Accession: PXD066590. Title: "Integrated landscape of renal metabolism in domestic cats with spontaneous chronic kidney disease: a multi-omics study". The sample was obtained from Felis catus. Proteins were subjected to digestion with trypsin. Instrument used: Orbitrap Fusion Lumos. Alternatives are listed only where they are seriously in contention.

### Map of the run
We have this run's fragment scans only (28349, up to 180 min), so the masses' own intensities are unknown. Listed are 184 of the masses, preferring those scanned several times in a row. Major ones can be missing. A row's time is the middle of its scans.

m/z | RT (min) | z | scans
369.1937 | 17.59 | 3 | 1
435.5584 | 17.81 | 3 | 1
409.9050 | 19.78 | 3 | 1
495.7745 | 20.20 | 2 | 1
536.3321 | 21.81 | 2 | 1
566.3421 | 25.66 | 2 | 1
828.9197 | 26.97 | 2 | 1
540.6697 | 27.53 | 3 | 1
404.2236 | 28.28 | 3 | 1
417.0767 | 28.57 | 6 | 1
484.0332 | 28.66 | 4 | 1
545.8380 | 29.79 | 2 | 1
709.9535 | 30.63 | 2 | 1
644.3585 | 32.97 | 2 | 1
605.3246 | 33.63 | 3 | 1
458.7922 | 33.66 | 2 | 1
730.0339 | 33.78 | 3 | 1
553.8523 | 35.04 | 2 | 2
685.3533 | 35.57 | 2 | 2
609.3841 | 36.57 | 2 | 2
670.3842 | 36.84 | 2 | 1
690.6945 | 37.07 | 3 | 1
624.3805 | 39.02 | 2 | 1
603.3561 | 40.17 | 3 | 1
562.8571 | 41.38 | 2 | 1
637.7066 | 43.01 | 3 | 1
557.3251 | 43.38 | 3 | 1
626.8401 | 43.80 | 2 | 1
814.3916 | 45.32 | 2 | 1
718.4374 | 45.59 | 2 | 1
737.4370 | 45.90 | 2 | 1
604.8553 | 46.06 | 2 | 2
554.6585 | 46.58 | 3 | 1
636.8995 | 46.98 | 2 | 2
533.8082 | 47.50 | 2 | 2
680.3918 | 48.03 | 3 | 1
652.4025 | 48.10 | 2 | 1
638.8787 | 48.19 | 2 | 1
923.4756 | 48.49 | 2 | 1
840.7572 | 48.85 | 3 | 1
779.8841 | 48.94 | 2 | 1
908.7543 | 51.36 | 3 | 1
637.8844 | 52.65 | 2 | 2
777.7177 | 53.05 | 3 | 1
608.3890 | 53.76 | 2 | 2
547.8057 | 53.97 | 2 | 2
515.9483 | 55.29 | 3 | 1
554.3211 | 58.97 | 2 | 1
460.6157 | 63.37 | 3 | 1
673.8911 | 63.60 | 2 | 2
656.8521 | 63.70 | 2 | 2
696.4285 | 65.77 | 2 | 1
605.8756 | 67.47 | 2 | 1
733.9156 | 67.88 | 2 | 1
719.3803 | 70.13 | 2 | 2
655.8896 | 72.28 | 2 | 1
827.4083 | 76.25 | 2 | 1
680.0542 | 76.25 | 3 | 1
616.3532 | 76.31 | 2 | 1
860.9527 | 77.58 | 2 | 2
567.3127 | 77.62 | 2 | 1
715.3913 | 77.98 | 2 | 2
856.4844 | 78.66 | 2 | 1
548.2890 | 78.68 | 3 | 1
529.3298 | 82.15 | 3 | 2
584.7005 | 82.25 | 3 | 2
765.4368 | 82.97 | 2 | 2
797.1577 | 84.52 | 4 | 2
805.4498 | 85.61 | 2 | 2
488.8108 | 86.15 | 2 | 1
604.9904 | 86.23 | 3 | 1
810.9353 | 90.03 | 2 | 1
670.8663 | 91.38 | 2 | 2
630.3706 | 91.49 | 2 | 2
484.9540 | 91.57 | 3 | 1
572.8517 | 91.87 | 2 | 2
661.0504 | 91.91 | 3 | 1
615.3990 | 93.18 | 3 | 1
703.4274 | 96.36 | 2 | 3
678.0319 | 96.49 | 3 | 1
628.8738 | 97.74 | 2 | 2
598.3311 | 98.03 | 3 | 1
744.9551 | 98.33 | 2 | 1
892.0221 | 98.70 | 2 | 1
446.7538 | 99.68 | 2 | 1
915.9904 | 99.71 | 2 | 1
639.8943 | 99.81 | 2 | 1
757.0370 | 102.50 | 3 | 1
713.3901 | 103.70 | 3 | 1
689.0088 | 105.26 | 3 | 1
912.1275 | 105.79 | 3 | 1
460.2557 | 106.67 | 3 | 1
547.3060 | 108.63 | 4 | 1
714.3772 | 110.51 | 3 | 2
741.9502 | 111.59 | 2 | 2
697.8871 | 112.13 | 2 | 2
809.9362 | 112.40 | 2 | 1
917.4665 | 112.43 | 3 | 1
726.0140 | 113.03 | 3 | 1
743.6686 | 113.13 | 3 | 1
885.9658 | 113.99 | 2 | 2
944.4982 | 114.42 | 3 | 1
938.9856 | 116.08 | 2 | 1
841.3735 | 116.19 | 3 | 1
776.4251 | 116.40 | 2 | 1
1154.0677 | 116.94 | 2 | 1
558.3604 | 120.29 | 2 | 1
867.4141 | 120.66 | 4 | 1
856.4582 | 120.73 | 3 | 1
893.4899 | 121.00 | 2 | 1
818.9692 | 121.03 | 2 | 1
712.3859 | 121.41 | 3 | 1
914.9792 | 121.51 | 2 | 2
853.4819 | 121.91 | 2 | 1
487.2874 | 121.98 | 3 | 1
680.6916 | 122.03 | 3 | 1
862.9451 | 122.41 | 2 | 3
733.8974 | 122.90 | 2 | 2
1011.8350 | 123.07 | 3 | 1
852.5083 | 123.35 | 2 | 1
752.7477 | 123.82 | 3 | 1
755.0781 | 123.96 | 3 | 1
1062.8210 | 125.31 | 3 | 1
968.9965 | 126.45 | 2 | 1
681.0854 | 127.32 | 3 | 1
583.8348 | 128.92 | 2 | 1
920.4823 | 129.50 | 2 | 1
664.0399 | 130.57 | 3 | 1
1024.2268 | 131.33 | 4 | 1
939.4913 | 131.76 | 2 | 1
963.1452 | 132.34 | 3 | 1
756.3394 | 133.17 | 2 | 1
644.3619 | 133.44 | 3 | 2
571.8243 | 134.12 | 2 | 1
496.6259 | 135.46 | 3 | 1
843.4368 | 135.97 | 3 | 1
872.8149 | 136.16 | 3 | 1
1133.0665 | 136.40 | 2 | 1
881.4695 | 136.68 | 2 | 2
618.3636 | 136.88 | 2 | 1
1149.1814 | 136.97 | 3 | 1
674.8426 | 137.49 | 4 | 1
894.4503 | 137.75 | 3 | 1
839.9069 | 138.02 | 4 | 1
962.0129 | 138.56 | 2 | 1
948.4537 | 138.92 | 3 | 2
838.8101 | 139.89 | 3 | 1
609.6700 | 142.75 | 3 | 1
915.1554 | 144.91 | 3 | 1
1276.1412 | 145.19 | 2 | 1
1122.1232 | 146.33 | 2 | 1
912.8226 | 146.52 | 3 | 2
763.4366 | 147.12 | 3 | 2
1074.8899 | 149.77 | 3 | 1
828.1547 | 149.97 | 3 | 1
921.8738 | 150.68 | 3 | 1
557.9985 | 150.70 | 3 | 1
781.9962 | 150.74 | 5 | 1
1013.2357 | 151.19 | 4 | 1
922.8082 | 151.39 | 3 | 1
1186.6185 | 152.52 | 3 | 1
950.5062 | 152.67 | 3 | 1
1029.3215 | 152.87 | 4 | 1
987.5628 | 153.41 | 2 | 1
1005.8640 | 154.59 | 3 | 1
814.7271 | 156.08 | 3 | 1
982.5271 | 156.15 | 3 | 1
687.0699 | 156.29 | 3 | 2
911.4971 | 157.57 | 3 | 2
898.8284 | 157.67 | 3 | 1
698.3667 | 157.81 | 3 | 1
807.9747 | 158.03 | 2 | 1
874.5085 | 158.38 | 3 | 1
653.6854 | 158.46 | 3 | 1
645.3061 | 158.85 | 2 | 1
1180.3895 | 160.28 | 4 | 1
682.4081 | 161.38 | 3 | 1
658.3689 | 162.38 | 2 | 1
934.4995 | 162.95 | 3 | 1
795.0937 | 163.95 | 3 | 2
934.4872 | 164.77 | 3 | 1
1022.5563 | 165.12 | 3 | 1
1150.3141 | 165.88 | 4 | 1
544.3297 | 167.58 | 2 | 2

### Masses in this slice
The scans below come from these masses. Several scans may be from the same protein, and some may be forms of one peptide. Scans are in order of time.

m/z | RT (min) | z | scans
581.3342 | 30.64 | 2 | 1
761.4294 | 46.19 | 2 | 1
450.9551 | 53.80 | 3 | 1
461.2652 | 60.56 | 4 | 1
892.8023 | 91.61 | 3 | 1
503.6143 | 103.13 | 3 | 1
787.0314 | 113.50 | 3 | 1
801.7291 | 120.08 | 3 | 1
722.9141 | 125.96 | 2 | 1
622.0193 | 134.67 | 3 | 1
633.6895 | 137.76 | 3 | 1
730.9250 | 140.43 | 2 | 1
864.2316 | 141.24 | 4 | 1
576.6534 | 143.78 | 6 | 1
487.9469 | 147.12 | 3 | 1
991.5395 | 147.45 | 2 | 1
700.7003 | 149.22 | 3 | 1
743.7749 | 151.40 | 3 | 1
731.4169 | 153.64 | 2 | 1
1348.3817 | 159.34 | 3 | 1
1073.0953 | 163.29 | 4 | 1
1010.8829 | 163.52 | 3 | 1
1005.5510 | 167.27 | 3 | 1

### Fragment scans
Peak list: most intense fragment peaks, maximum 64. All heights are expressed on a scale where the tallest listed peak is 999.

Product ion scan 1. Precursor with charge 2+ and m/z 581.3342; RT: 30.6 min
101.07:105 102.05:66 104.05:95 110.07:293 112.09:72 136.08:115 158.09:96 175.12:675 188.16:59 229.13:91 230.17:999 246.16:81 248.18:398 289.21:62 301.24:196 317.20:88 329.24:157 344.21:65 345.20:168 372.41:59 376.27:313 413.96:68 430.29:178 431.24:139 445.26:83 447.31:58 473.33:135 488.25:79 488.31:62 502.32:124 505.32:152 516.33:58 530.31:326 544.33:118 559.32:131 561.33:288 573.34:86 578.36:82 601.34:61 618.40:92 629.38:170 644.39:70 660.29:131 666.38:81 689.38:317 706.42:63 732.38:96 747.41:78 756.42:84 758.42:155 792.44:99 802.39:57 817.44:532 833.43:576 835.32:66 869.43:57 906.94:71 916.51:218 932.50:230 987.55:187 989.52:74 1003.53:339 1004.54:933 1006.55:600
Peptide: (tmt)-VTMQQVAR
Assignment confidence: 99%
Source protein: Calcium uptake protein 1, mitochondrial (MICU1, A0ABI7YG25)
Ions assigned:
101.07: imm(Q)
104.05: imm(M)
112.09: imm(R-17)
158.09: y1-17
175.12: y1
229.13: y2-17
230.17: cleaved tag
246.16: y2
301.24: a1
329.24: b1
430.29: b2
561.33: b3
601.34: y5
689.38: b4
732.38: y6
817.44: b5
833.43: y7
916.51: b6
987.55: b7

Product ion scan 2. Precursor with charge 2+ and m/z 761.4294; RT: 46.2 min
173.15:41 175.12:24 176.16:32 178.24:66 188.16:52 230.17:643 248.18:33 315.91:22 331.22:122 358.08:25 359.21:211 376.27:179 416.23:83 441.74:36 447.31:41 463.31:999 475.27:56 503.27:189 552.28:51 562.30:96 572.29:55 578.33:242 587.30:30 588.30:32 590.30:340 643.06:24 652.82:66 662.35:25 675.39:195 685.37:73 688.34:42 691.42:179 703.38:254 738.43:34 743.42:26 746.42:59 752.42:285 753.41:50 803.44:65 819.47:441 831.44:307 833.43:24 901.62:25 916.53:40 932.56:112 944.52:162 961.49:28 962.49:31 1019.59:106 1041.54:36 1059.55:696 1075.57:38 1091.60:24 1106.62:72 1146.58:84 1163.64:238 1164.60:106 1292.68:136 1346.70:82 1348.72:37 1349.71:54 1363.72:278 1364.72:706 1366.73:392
Peptide: (tmt)-EGSSIGAIDSK(tmt)
Assignment confidence: 99%
Source protein: Citrate synthase (CS, A0ABI7ZYG6)
Ions assigned:
230.17: cleaved tag
331.22: a1
359.21: b1
376.27: y1
416.23: b2
463.31: y2
475.27: a3
503.27: b3
562.30: a4
572.29: b4-18
578.33: y3
590.30: b4
675.39: a5
685.37: b5-18
691.42: y4
703.38: b5
752.42: parent-18^2+
803.44: a7
819.47: y6
831.44: b7
916.53: a8
932.56: y7
944.52: b8
1019.59: y8
1041.54: b9-18
1059.55: b9
1106.62: y9
1146.58: b10
1163.64: y10

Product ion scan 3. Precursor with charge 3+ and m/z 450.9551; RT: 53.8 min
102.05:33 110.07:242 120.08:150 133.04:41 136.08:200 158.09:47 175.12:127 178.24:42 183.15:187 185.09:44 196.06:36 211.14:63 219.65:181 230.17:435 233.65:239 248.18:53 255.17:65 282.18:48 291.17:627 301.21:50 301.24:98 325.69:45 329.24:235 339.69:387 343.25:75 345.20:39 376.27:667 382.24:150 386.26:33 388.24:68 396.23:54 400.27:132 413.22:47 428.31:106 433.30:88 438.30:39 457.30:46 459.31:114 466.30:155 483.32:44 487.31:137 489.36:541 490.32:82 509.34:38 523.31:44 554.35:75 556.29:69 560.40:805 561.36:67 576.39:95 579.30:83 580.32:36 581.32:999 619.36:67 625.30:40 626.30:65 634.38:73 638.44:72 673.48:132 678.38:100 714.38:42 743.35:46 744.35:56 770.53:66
Peptide: (tmt)-VHDPLALK(tmt)
Assignment confidence: 99%
Source protein: 2-amino-3-carboxymuconate-6-semialdehyde decarboxylase (ACMSD, A0ABI7Y5Y0)
Ions assigned:
110.07: imm(H)
183.15: int(PL-28)
211.14: int(PL)
230.17: cleaved tag
233.65: b2^2+
282.18: int(PLA)
291.17: b3^2+
301.24: a1
329.24: b1
339.69: b4^2+
376.27: y1
396.23: b5^2+
438.30: a2
466.30: b2
489.36: y2
560.40: y3
581.32: b3
673.48: y4
678.38: b4
770.53: y5

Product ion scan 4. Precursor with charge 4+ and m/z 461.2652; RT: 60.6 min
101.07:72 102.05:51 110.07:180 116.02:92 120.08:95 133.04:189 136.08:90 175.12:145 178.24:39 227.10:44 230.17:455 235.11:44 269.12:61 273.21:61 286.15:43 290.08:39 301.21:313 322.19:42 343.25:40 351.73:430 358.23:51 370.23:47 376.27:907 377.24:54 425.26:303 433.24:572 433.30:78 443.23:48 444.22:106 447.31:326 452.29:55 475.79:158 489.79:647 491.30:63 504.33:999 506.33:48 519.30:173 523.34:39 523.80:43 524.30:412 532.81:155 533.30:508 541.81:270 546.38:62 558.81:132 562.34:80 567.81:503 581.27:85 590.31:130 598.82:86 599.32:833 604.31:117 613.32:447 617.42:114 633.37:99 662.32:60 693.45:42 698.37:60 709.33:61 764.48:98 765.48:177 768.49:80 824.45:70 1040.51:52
Peptide: (tmt)-K(tmt)DFESC(cam)LGAK(tmt)
Assignment confidence: 99%
Source protein: Iron-responsive element-binding protein 1 (ACO1, A0ABI7X6T6)
Ions assigned:
102.05: imm(E)
120.08: imm(F)
133.04: imm(C(cam))
230.17: cleaved tag
351.73: b2^2+
376.27: y1
425.26: b3^2+
447.31: y2
489.79: b4^2+
504.33: y3
524.30: b5-18^2+
533.30: b5^2+
604.31: b6-18^2+
613.32: b6^2+
617.42: y4
698.37: b8^2+

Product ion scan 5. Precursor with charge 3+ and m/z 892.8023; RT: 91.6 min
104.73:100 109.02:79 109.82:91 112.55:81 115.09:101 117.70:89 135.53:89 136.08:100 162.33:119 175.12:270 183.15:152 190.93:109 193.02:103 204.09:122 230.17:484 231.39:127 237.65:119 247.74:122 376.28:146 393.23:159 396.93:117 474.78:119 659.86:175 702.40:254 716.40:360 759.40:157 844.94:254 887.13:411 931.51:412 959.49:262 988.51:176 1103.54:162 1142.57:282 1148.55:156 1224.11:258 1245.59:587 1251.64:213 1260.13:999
Peptide: (tmt)-YGQTLRPIC(cam)LPC(cam)TQGTNQALR
Assignment confidence: 90%
Source protein: Complement factor B (CFB, A0ABI7YSR0)
Ions assigned:
175.12: y1
230.17: cleaved tag
393.23: b1
474.78: b6^2+
659.86: b9^2+
702.40: y6
716.40: b10^2+
759.40: y7
844.94: b12^2+
887.13: parent-17^3+
931.51: b6-17
959.49: b14^2+
988.51: y9
1142.57: y20^2+
1148.55: y10
1245.59: y11
1251.64: b20^2+

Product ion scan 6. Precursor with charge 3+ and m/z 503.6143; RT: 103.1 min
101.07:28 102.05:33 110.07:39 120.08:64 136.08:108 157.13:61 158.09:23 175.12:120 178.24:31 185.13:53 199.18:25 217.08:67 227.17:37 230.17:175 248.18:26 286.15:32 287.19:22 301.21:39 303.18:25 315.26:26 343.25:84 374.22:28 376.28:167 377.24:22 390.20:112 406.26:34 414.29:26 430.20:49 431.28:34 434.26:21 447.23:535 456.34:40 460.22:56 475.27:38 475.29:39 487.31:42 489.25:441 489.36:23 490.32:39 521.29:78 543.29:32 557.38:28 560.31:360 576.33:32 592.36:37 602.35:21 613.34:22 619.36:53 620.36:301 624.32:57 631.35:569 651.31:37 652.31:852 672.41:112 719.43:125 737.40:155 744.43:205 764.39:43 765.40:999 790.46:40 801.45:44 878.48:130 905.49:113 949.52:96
Peptide: (tmt)-GSDYLIALGSQR
Assignment confidence: 99%
Source protein: Pyridoxal kinase (PDXK, A0ABI7XNQ4)
Ions assigned:
101.07: imm(Q)
136.08: imm(Y)
157.13: int(IA-28)
158.09: y1-17
175.12: y1
185.13: int(IA)
199.18: int(LI-28)
227.17: int(LI)
230.17: cleaved tag
286.15: y2-17
287.19: b1
303.18: y2
374.22: b2
430.20: y4-17
447.23: y4
489.25: b3
543.29: y5-17
560.31: y5
613.34: y6-18
624.32: a4
631.35: y6
652.31: b4
737.40: a5
744.43: y7
765.40: b5
878.48: b6
949.52: b7

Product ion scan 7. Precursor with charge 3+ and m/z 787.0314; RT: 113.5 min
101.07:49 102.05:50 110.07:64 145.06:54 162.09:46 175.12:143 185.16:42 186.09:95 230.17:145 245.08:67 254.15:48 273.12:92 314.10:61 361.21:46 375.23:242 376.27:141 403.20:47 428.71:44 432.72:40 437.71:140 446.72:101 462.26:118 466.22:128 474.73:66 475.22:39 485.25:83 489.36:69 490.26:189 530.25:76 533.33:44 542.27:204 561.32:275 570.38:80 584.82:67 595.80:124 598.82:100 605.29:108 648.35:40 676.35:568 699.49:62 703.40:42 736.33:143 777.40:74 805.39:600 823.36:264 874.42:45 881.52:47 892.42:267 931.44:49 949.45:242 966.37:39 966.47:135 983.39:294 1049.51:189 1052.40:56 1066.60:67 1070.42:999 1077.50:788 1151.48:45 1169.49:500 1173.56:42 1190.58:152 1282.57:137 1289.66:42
Peptide: (tmt)-MTVDESGQLVSC(cam)SMDDTVR
Assignment confidence: 99%
Source protein: WD repeat domain 1 (WDR1, A0ABI7ZXA9)
Ions assigned:
101.07: imm(Q)
102.05: imm(E)
145.06: int(SG)
175.12: y1
186.09: int(GQ)
230.17: cleaved tag
245.08: int(DE)
273.12: int(SGQ)
361.21: b1
375.23: y3
462.26: b2
490.26: y4
533.33: a3
561.32: b3
605.29: y5
676.35: b4
736.33: y6
777.40: a5
805.39: b5
823.36: y7
874.42: b6-18
892.42: b6
931.44: b7-18
949.45: b7
966.37: y8-17
983.39: y8
1049.51: a8
1052.40: y9-18
1070.42: y9
1077.50: b8
1151.48: y10-18
1169.49: y10
1173.56: b9-17
1190.58: b9
1282.57: y11
1289.66: b10

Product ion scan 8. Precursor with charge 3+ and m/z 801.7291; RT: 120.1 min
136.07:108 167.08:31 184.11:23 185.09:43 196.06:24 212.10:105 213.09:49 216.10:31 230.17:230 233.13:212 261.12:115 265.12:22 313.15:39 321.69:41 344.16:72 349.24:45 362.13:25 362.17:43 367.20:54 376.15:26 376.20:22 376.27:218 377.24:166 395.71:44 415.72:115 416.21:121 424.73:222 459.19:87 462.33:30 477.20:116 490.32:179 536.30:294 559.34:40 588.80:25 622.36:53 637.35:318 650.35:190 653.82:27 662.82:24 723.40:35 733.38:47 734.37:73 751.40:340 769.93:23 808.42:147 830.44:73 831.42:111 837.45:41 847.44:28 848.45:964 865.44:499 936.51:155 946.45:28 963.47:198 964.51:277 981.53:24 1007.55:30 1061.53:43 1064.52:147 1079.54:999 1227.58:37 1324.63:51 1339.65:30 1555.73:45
Peptide: (tmt)-FLC(cam)TGGVDPYTDPNTC(cam)K(tmt)
Assignment confidence: 99%
Source protein: Complement factor B (CFB, A0ABI7YSR0)
Ions assigned:
136.07: imm(Y)
184.11: int(PN-28)
185.09: int(DP-28)
212.10: int(PN)
213.09: int(DP)
216.10: int(NT)
230.17: cleaved tag
233.13: int(PY-28)
261.12: int(PY)
265.12: int(YT)
313.15: int(PNT)
344.16: int(PYT-18)
349.24: a1
362.17: int(PYT)
367.20: y4-18^2+
376.15: int(DPY)
376.20: y4^2+
376.27: y1
377.24: b1
415.72: y5-18^2+
416.21: y5-17^2+
424.73: y5^2+
462.33: a2
477.20: int(DPYT)
490.32: b2
536.30: y2
622.36: a3
637.35: y3
650.35: b3
653.82: y9-18^2+
662.82: y9^2+
723.40: a4
733.38: b4-18
734.37: y4-17
751.40: b4
808.42: b5
830.44: y5-18
831.42: y5-17
837.45: a6
848.45: y5
865.44: b6
936.51: a7
946.45: y6-17
963.47: y6
964.51: b7
1061.53: b8-18
1064.52: y7
1079.54: b8
1227.58: y8
1324.63: y9
1339.65: b10
1555.73: b12

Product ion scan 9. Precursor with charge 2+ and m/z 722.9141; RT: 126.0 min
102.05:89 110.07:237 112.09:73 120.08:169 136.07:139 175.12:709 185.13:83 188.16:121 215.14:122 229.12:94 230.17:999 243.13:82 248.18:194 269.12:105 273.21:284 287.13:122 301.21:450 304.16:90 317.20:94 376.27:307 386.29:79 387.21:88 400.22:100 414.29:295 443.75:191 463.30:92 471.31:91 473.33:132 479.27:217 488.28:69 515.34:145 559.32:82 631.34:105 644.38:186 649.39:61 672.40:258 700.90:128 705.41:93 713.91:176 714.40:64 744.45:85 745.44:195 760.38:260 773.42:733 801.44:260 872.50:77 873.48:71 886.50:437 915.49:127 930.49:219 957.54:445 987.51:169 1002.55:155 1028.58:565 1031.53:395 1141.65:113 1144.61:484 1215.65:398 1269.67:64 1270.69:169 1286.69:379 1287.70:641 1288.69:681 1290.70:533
Peptide: (tmt)-ALTEELAALER
Assignment confidence: 99%
Source protein: Estradiol 17-beta-dehydrogenase 11 (HSD17B11, A0ABI7YRL8)
Ions assigned:
102.05: imm(E)
112.09: imm(R-17)
175.12: y1
185.13: int(LA)
215.14: int(LT)
230.17: cleaved tag
243.13: int(EL)
273.21: a1
287.13: y2-17
301.21: b1
304.16: y2
386.29: a2
400.22: y3-17
414.29: b2
488.28: y4
515.34: b3
559.32: y5
644.38: b4
672.40: y6
713.91: parent-18^2+
714.40: parent-17^2+
773.42: b5
801.44: y7
886.50: b6
930.49: y8
957.54: b7
1028.58: b8
1031.53: y9
1141.65: b9
1144.61: y10

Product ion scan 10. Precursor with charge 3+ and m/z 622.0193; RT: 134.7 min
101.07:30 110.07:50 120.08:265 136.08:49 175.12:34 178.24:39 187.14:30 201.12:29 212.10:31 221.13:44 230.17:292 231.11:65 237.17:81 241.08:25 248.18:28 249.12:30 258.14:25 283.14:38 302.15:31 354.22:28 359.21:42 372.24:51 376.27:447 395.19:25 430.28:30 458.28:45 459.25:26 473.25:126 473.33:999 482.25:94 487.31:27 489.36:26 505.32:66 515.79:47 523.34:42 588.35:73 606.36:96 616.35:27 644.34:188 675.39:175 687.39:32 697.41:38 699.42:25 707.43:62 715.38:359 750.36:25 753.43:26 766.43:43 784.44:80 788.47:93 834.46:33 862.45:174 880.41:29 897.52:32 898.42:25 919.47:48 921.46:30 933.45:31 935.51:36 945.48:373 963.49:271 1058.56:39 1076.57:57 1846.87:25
Peptide: (tmt)-EVGEAFTILSDPK(tmt)
Assignment confidence: 99%
Source protein: J domain-containing protein (DNAJC7, A0ABI8A413)
Ions assigned:
120.08: imm(F)
201.12: int(LS)
221.13: int(FT-28)
230.17: cleaved tag
231.11: int(FT-18)
237.17: y2^2+
249.12: int(FT)
359.21: b1
376.27: y1
430.28: a2
458.28: b2
473.33: y2
487.31: a3
588.35: y3
616.35: parent-17^3+
644.34: b4
675.39: y4
687.39: a5
715.38: b5
788.47: y5
834.46: a6
862.45: b6
945.48: b7-18
963.49: b7
1058.56: b8-18
1076.57: b8

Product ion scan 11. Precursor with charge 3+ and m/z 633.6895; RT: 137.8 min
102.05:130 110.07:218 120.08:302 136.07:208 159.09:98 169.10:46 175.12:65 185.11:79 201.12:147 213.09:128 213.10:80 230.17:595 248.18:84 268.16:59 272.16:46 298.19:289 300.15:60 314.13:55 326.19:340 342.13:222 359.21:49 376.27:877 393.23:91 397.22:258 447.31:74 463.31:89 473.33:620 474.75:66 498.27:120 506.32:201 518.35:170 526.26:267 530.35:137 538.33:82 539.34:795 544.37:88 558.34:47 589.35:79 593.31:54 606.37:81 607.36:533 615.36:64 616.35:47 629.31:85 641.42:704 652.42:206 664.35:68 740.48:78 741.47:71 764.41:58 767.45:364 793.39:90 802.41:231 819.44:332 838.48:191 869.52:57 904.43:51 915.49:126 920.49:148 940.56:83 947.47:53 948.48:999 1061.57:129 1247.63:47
Peptide: (tmt)-YITPDELAN(deam)LYK(tmt)
Assignment confidence: 99%
Source protein: phosphopyruvate hydratase (ENO1, A0ABI8AHC4)
Ions assigned:
102.05: imm(E)
136.07: imm(Y)
213.09: int(PD)
230.17: cleaved tag
300.15: int(LAN(deam))
314.13: int(TPD)
342.13: int(PDE)
376.27: y1
393.23: b1
506.32: b2
539.34: y2
589.35: b3-18
607.36: b3
652.42: y3
767.45: y4
819.44: b5
838.48: y5
920.49: a6
948.48: b6
1061.57: b7
1247.63: b9

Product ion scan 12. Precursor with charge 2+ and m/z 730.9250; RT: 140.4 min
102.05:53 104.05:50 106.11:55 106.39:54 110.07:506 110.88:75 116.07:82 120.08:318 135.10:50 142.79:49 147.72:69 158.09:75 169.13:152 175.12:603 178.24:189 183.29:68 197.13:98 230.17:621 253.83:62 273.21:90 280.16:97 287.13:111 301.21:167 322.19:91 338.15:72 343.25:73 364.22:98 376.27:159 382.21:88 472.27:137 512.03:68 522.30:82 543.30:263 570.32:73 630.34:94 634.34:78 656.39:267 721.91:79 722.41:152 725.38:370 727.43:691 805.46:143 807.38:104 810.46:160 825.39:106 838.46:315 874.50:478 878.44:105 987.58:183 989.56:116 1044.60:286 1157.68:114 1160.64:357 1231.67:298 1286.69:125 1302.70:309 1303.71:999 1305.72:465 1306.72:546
Peptide: (tmt)-AGNALAFLGLER
Assignment confidence: 99%
Source protein: 2-amino-3-carboxymuconate-6-semialdehyde decarboxylase (ACMSD, A0ABI7Y5Y0)
Ions assigned:
102.05: imm(E)
120.08: imm(F)
158.09: y1-17
175.12: y1
230.17: cleaved tag
273.21: a1
287.13: y2-17
301.21: b1
472.27: b3
543.30: b4
570.32: y5-17
656.39: b5
721.91: parent-18^2+
722.41: parent-17^2+
727.43: b6
805.46: y7
874.50: b7
987.58: b8
989.56: y9
1044.60: b9
1157.68: b10
1160.64: y11

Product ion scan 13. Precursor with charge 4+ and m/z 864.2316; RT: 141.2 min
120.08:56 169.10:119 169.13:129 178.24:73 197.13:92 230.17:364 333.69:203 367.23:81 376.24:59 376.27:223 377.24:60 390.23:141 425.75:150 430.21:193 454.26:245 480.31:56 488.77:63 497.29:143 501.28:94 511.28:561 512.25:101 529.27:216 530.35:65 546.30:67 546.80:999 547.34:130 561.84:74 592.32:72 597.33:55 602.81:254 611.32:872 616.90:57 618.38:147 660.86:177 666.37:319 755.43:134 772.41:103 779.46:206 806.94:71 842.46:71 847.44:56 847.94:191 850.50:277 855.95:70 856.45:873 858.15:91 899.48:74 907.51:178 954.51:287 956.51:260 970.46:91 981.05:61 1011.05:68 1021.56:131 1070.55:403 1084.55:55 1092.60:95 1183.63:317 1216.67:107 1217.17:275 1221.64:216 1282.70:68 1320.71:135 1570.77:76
Peptide: (tmt)-HIADLAGNAEVILPVPAFNVINGGSHAGNK(tmt)
Assignment confidence: 99%
Source protein: phosphopyruvate hydratase (ENO1, A0ABI8AHC4)
Ions assigned:
120.08: imm(F)
169.10: int(PA)
169.13: int(PV-28)
197.13: int(PV)
230.17: cleaved tag
333.69: b4^2+
367.23: b1
376.27: y1
390.23: b5^2+
425.75: b6^2+
430.21: int(PAFN)
454.26: b7^2+
480.31: b2
511.28: b8^2+
529.27: int(PAFNV)
546.80: b9^2+
547.34: y3
592.32: y10^2+
602.81: b10-17^2+
611.32: b10^2+
618.38: y4
660.86: b11^2+
666.37: b4
755.43: y5
772.41: y13^2+
779.46: b5
842.46: y6
847.44: y15-18^2+
847.94: y15-17^2+
850.50: b6
856.45: y15^2+
899.48: y7
907.51: b7
954.51: y17^2+
956.51: y8
1011.05: y18^2+
1021.56: b8
1070.55: y9
1092.60: b9
1183.63: y10
1217.17: y22^2+
1221.64: b10
1282.70: y11
1320.71: b11

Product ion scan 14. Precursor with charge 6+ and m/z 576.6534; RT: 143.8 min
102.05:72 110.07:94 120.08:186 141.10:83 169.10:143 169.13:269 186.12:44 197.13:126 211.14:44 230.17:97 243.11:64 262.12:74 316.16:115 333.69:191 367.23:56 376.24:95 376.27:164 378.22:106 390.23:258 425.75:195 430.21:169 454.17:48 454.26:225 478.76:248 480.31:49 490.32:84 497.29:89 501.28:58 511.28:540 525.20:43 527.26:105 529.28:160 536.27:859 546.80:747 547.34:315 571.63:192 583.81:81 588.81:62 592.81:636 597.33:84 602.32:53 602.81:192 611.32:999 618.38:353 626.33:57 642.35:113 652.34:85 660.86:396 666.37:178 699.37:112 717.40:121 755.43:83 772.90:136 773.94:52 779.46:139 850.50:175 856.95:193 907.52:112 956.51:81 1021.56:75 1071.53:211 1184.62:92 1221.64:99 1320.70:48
Against scan 13, this peptide measures about 0.98 Da heavier. Recurring here: that scan's b10^2+, b11, b11^2+, y1, y3, y4, y5 and y8. Moved by the same mass, divided by the ion's charge: that scan's y9 to 1071.53, y10 to 1184.62, y10^2+ to 592.81, y13^2+ to 772.90, y15^2+ to 856.95.
Peptide: (tmt)-HIADLAGNAEVILPVPAFNVIN(deam)GGSHAGNK(tmt)
Assignment confidence: 99%
Source protein: phosphopyruvate hydratase (ENO1, A0ABI8AHC4)
Ions assigned:
102.05: imm(E)
110.07: imm(H)
120.08: imm(F)
141.10: int(PA-28)
169.10: int(PA)
169.13: int(PV-28)
197.13: int(PV)
211.14: int(LP)
230.17: cleaved tag
243.11: int(AGN)
262.12: int(FN)
316.16: int(PAF)
333.69: b4^2+
367.23: b1
376.27: y1
378.22: y5^2+
390.23: b5^2+
425.75: b6^2+
430.21: int(PAFN)
454.26: b7^2+
478.76: y8^2+
480.31: b2
490.32: y2
511.28: b8^2+
527.26: y9-18^2+
529.28: int(PAFNV)
536.27: y9^2+
546.80: b9^2+
547.34: y3
571.63: y15^3+
583.81: y10-18^2+
592.81: y10^2+
602.32: b10-18^2+
602.81: b10-17^2+
611.32: b10^2+
618.38: y4
626.33: int(PVPAFN)
642.35: y11^2+
652.34: b11-17^2+
660.86: b11^2+
666.37: b4
699.37: y12^2+
717.40: b12^2+
755.43: y5
772.90: y13^2+
773.94: b13^2+
779.46: b5
850.50: b6
856.95: y15^2+
907.52: b7
956.51: y8
1021.56: b8
1071.53: y9
1184.62: y10
1221.64: b10
1320.70: b11

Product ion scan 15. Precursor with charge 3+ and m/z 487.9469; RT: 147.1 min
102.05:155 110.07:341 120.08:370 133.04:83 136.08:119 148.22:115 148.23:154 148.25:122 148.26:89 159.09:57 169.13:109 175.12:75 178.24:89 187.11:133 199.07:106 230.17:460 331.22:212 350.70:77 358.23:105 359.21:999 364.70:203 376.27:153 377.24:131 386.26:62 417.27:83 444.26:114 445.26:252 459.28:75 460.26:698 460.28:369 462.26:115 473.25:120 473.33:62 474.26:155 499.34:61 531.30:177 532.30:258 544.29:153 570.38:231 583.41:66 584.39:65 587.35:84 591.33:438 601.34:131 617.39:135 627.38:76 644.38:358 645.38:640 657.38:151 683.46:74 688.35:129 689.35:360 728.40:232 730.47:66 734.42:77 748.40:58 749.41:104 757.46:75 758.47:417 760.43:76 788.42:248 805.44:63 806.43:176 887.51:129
Against scan 12, the neutral mass is about 0.98 Da heavier. The peaks in common include that scan's y1. Shifted by that mass: that scan's b3 to 473.25, b4 to 544.29, b5 to 657.38.
Peptide: (tmt)-AGN(deam)ALAFLGLER
Assignment confidence: 90%
Source protein: 2-amino-3-carboxymuconate-6-semialdehyde decarboxylase (ACMSD, A0ABI7Y5Y0)
Ions assigned:
102.05: imm(E)
120.08: imm(F)
175.12: y1
230.17: cleaved tag
358.23: b2
445.26: a3
473.25: b3
474.26: y4
544.29: b4
587.35: y5
657.38: b5
734.42: y6
788.42: y7-17

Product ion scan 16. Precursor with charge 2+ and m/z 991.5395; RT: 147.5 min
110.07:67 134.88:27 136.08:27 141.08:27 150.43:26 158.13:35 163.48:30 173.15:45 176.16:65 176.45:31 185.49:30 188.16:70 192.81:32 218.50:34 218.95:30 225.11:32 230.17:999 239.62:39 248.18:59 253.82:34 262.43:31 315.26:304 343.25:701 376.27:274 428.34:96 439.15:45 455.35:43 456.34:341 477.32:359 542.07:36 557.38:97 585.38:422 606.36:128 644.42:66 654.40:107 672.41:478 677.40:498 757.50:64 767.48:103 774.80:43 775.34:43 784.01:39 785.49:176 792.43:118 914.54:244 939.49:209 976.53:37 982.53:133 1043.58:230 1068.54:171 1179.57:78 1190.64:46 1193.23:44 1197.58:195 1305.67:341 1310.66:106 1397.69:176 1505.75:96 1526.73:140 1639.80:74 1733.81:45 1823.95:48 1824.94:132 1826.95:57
Peptide: (tmt)-LIESIEEFDAETK(tmt)
Assignment confidence: 99%
Source protein: 2-amino-3-carboxymuconate-6-semialdehyde decarboxylase (ACMSD, A0ABI7Y5Y0)
Ions assigned:
230.17: cleaved tag
315.26: a1
343.25: b1
376.27: y1
428.34: a2
456.34: b2
477.32: y2
557.38: a3
585.38: b3
606.36: y3
644.42: a4
654.40: b4-18
672.41: b4
677.40: y4
757.50: a5
767.48: b5-18
785.49: b5
792.43: y5
914.54: b6
939.49: y6
982.53: parent-18^2+
1043.58: b7
1068.54: y7
1179.57: y8-18
1190.64: b8
1197.58: y8
1305.67: b9
1310.66: y9
1397.69: y10
1505.75: b11
1526.73: y11

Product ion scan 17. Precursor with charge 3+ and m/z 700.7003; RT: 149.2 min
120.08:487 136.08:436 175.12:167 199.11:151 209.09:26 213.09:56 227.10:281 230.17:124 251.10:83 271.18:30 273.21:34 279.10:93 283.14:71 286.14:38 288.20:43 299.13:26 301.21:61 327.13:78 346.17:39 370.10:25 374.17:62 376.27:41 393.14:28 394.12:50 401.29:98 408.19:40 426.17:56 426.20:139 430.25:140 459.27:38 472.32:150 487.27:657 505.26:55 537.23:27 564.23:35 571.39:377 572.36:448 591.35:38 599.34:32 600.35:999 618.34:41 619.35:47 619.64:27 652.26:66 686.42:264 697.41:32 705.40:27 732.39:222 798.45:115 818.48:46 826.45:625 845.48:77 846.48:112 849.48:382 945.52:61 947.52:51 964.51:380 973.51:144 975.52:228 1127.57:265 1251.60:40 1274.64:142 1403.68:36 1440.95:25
Peptide: (tmt)-AEGIPEFYDYDVALIR
Assignment confidence: 99%
Source protein: Complement factor B (CFB, A0ABI7YSR0)
Ions assigned:
120.08: imm(F)
136.08: imm(Y)
175.12: y1
199.11: int(PE-28)
209.09: int(PE-18)
227.10: int(PE)
230.17: cleaved tag
251.10: int(YD-28)
271.18: y2-17
273.21: a1
279.10: int(YD)
286.14: int(DVA)
288.20: y2
301.21: b1
374.17: int(PEF)
394.12: int(DYD)
401.29: y3
426.17: int(FYD)
430.25: b2
459.27: a3
472.32: y4
487.27: b3
537.23: int(PEFY)
571.39: y5
572.36: a4
600.35: b4
652.26: int(PEFYD)
686.42: y6
697.41: b5
798.45: a6
826.45: b6
849.48: y7
945.52: a7
964.51: y8
973.51: b7
1127.57: y9
1251.60: b9
1274.64: y10
1403.68: y11

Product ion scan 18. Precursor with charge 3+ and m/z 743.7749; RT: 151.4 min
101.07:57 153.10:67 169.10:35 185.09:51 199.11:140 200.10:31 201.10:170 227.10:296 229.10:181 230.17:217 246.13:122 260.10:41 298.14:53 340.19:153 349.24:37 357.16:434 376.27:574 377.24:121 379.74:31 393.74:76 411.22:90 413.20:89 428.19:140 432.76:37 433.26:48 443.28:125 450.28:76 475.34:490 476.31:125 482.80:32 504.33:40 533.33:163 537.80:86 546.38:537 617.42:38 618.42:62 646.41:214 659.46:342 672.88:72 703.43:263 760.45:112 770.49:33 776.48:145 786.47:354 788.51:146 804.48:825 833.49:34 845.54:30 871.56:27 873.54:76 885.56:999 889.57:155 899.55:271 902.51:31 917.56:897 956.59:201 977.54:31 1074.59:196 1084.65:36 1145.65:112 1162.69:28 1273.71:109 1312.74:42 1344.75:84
Peptide: (tmt)-FVGLGTLPMQAPELAVK(tmt)
Assignment confidence: 99%
Source protein: 2-amino-3-carboxymuconate-6-semialdehyde decarboxylase (ACMSD, A0ABI7Y5Y0)
Ions assigned:
101.07: imm(Q)
169.10: int(AP)
199.11: int(PE-28)
200.10: int(QA)
201.10: int(PM-28)
227.10: int(PE)
229.10: int(PM)
230.17: cleaved tag
260.10: int(MQ)
298.14: int(APE)
340.19: int(PEL)
349.24: a1
357.16: int(PMQ)
376.27: y1
377.24: b1
411.22: int(APEL)
428.19: int(PMQA)
443.28: y6^2+
475.34: y2
476.31: b2
533.33: b3
546.38: y3
618.42: a4
646.41: b4
659.46: y4
703.43: b5
770.49: y5-18
776.48: a6
786.47: b6-18
788.51: y5
804.48: b6
885.56: y6
889.57: a7
899.55: b7-18
917.56: b7
956.59: y7
1084.65: y8
1145.65: b9
1273.71: b10
1312.74: y10
1344.75: b11

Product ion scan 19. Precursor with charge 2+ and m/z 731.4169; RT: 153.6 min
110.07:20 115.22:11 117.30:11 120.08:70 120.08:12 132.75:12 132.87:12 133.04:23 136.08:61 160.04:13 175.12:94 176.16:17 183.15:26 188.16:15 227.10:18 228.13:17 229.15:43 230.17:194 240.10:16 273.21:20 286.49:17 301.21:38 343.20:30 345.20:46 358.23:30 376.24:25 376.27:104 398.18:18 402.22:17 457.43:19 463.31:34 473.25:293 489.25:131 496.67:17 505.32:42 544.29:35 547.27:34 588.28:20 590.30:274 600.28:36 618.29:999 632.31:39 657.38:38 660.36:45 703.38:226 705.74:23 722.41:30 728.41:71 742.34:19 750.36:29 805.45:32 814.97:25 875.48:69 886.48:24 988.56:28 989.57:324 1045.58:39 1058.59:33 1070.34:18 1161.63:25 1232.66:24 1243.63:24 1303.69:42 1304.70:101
Same neutral mass as scan 15, at another charge, but 7 min later. Shared peaks include scan 15's b2, b3, b4, b5 and y1.
Peptide: (tmt)-AGN(deam)ALAFLGLER
Assignment confidence: 99%
Source protein: 2-amino-3-carboxymuconate-6-semialdehyde decarboxylase (ACMSD, A0ABI7Y5Y0)
Ions assigned:
120.08: imm(F)
175.12: y1
230.17: cleaved tag
273.21: a1
301.21: b1
358.23: b2
473.25: b3
544.29: b4
657.38: b5
722.41: parent-18^2+
728.41: b6
805.45: y7
875.48: b7
988.56: b8
989.57: y9
1045.58: b9
1161.63: y11

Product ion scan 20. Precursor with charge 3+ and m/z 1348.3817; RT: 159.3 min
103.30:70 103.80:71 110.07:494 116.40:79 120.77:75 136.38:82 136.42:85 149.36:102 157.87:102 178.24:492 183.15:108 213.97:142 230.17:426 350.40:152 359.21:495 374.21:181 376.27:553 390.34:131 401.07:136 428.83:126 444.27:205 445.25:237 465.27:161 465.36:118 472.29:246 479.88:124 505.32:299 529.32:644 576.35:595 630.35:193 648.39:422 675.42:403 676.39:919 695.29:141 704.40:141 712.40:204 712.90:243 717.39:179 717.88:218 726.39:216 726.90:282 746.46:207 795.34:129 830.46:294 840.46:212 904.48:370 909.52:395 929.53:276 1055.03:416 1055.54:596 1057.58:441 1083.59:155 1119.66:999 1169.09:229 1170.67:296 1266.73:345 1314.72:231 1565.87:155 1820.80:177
Peptide: (tmt)-ELGFPGVQIGSHINEWDLNAQELFPIYAVAEK(tmt)
Assignment confidence: 99%
Source protein: 2-amino-3-carboxymuconate-6-semialdehyde decarboxylase (ACMSD, A0ABI7Y5Y0)
Ions assigned:
110.07: imm(H)
230.17: cleaved tag
359.21: b1
374.21: int(PIY)
376.27: y1
445.25: int(PIYA)
472.29: b2
505.32: y2
529.32: b3
576.35: y3
648.39: a4
675.42: y4
676.39: b4
717.39: b12-18^2+
717.88: b12-17^2+
726.39: b12^2+
726.90: b12^2+ isotope
746.46: y5
830.46: b6
904.48: b15^2+
909.52: y6
929.53: b7
1055.03: b17^2+
1055.54: b17^2+ isotope
1057.58: b8
1119.66: y8
1170.67: b9
1266.73: y9
1314.72: b11

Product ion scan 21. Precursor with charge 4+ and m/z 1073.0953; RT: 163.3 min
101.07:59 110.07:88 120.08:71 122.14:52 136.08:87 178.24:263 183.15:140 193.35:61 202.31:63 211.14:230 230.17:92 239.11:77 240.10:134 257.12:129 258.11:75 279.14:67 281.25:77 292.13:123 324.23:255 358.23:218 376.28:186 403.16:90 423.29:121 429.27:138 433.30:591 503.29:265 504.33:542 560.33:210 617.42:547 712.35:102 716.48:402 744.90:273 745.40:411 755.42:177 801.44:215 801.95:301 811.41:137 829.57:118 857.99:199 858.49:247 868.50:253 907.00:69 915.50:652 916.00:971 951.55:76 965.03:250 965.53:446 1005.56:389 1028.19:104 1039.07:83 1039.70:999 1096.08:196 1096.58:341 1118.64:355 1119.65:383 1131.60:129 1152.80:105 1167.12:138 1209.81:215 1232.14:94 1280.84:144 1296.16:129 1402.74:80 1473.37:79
Peptide: (tmt)-QAPQTIHLPSGEILDVFDAAEQYQQAGLPLIVLAGK(tmt)
Assignment confidence: 99%
Source protein: Iron-responsive element-binding protein 1 (ACO1, A0ABI7X6T6)
Ions assigned:
101.07: imm(Q)
110.07: imm(H)
120.08: imm(F)
136.08: imm(Y)
183.15: int(LP-28)
211.14: int(LP)
230.17: cleaved tag
240.10: int(EQ-18)
257.12: int(QQ)
258.11: int(EQ)
292.13: int(QY)
324.23: int(LPL)
358.23: b1
376.28: y1
423.29: int(PLIV)
429.27: b2
433.30: y2
503.29: b7^2+
504.33: y3
617.42: y4
716.48: y5
744.90: b12^2+
745.40: b12^2+ isotope
755.42: b5
801.44: b13^2+
801.95: b13^2+ isotope
829.57: y6
857.99: b14^2+
858.49: b14^2+ isotope
868.50: b6
915.50: b15^2+
916.00: b15^2+ isotope
965.03: b16^2+
965.53: b16^2+ isotope
1005.56: b7
1039.70: y8
1096.08: b18^2+
1096.58: b18^2+ isotope
1118.64: b8
1119.65: b8 isotope
1131.60: b19^2+
1167.12: b20^2+
1209.81: y10
1280.84: y11

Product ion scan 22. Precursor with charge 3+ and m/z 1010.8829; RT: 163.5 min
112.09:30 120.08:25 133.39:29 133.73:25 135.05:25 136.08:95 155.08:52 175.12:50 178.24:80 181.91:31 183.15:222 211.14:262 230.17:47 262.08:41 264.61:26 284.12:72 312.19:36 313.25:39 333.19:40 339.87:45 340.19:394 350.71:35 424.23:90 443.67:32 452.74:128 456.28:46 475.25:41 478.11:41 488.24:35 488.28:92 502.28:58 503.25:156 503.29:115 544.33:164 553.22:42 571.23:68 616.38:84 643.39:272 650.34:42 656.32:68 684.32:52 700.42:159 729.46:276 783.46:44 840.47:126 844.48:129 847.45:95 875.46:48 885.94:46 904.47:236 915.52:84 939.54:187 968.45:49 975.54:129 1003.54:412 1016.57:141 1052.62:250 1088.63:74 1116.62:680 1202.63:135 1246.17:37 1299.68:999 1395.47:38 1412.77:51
Peptide: (tmt)-SNLVGM(ox)GVIPLEYLPGETADILGLTGR
Assignment confidence: 99%
Source protein: Iron-responsive element-binding protein 1 (ACO1, A0ABI7X6T6)
Ions assigned:
112.09: imm(R-17)
136.08: imm(Y)
155.08: int(PG)
175.12: y1
183.15: int(IP-28)
211.14: int(IP)
230.17: cleaved tag
262.08: int(GM(ox)G)
284.12: int(PGE)
333.19: y3
340.19: int(PLE)
503.25: int(PLEY)
503.29: y5
544.33: b3
571.23: int(PGETAD)
616.38: y6
643.39: b4
650.34: y13^2+
700.42: b5
729.46: y7
783.46: b6-64
840.47: b7-64
844.48: y8
847.45: b6
904.47: b7
915.52: y9
939.54: b8-64
975.54: a8
1003.54: b8
1016.57: y10
1052.62: b9-64
1088.63: a9
1116.62: b9
1202.63: y12
1299.68: y13
1412.77: y14

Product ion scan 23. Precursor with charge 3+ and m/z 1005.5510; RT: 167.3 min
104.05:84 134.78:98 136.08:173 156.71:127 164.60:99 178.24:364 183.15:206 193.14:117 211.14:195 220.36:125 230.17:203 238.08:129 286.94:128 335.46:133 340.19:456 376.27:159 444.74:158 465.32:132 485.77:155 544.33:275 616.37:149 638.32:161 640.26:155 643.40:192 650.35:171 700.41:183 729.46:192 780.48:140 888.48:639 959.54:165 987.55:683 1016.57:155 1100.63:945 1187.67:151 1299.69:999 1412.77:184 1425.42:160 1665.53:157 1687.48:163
Against scan 22, the neutral mass is about 16.00 Da lighter. The peaks in common include that scan's b4, b5, y6, y7, y10, y13, y13^2+ and y14. Moved by the same mass: scan 22's b7 to 888.48, b8 to 987.55, b9 to 1100.63.
Peptide: (tmt)-SNLVGMGVIPLEYLPGETADILGLTGR
Assignment confidence: 90%
Source protein: Iron-responsive element-binding protein 1 (ACO1, A0ABI7X6T6)
Ions assigned:
104.05: imm(M)
136.08: imm(Y)
183.15: int(IP-28)
211.14: int(IP)
230.17: cleaved tag
340.19: int(PLE)
544.33: b3
616.37: y6
643.40: b4
650.35: y13^2+
700.41: b5
729.46: y7
888.48: b7
987.55: b8
1016.57: y10
1100.63: b9
1299.69: y13
1412.77: y14

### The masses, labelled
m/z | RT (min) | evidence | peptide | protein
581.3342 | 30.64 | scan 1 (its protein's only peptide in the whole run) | (tmt)-VTMQQVAR | MICU1 (rests on one peptide)
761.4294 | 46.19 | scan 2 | (tmt)-EGSSIGAIDSK(tmt) | Citrate synthase (A0ABI7ZYG6)
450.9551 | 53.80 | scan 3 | (tmt)-VHDPLALK(tmt) | ACMSD
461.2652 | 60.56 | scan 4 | (tmt)-K(tmt)DFESC(cam)LGAK(tmt) | ACO1
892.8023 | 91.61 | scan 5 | (tmt)-YGQTLRPIC(cam)LPC(cam)TQGTNQALR | CFB
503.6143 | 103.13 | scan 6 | (tmt)-GSDYLIALGSQR | PDXK
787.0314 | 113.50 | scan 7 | (tmt)-MTVDESGQLVSC(cam)SMDDTVR | WDR1
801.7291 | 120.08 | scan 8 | (tmt)-FLC(cam)TGGVDPYTDPNTC(cam)K(tmt) | CFB
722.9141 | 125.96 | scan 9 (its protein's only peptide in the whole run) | (tmt)-ALTEELAALER | HSD17B11 (rests on one peptide)
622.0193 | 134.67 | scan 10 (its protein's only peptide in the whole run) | (tmt)-EVGEAFTILSDPK(tmt) | DNAJC7 (rests on one peptide)
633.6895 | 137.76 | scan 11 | (tmt)-YITPDELAN(deam)LYK(tmt) | ENO1
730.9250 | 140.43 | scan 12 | (tmt)-AGNALAFLGLER | ACMSD
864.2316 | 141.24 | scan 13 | (tmt)-HIADLAGNAEVILPVPAFNVINGGSHAGNK(tmt) | ENO1
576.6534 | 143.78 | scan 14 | (tmt)-HIADLAGNAEVILPVPAFNVIN(deam)GGSHAGNK(tmt) | ENO1
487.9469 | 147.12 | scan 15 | (tmt)-AGN(deam)ALAFLGLER | ACMSD
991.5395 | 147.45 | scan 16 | (tmt)-LIESIEEFDAETK(tmt) | ACMSD
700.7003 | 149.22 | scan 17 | (tmt)-AEGIPEFYDYDVALIR | CFB
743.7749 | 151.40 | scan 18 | (tmt)-FVGLGTLPMQAPELAVK(tmt) | ACMSD
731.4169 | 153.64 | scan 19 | (tmt)-AGN(deam)ALAFLGLER | ACMSD
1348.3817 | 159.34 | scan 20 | (tmt)-ELGFPGVQIGSHINEWDLNAQELFPIYAVAEK(tmt) | ACMSD
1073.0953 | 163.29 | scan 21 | (tmt)-QAPQTIHLPSGEILDVFDAAEQYQQAGLPLIVLAGK(tmt) | ACO1
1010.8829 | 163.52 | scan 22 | (tmt)-SNLVGM(ox)GVIPLEYLPGETADILGLTGR | ACO1
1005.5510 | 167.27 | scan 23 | (tmt)-SNLVGMGVIPLEYLPGETADILGLTGR | ACO1

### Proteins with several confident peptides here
- Scans 3, 12, 15, 16, 18, 19 and 20: 5 peptides of 2-amino-3-carboxymuconate-6-semialdehyde decarboxylase (ACMSD, A0ABI7Y5Y0). These scans cover residues 111-127, 135-166, 268-275, 304-316 and 321-332 of its 336 residues.
- Scans 4, 21, 22 and 23: 3 peptides of Iron-responsive element-binding protein 1 (ACO1, A0ABI7X6T6). These scans cover residues 387-396, 770-805 and 839-865 of its 922 residues.
- Scans 5, 8 and 17: 3 peptides of Complement factor B (CFB, A0ABI7YSR0). These scans cover residues 566-581, 588-608 and 683-699 of its 767 residues.
- Scans 11, 13 and 14: 2 peptides of phosphopyruvate hydratase (ENO1, A0ABI8AHC4). These scans cover residues 133-162 and 270-281 of its 438 residues.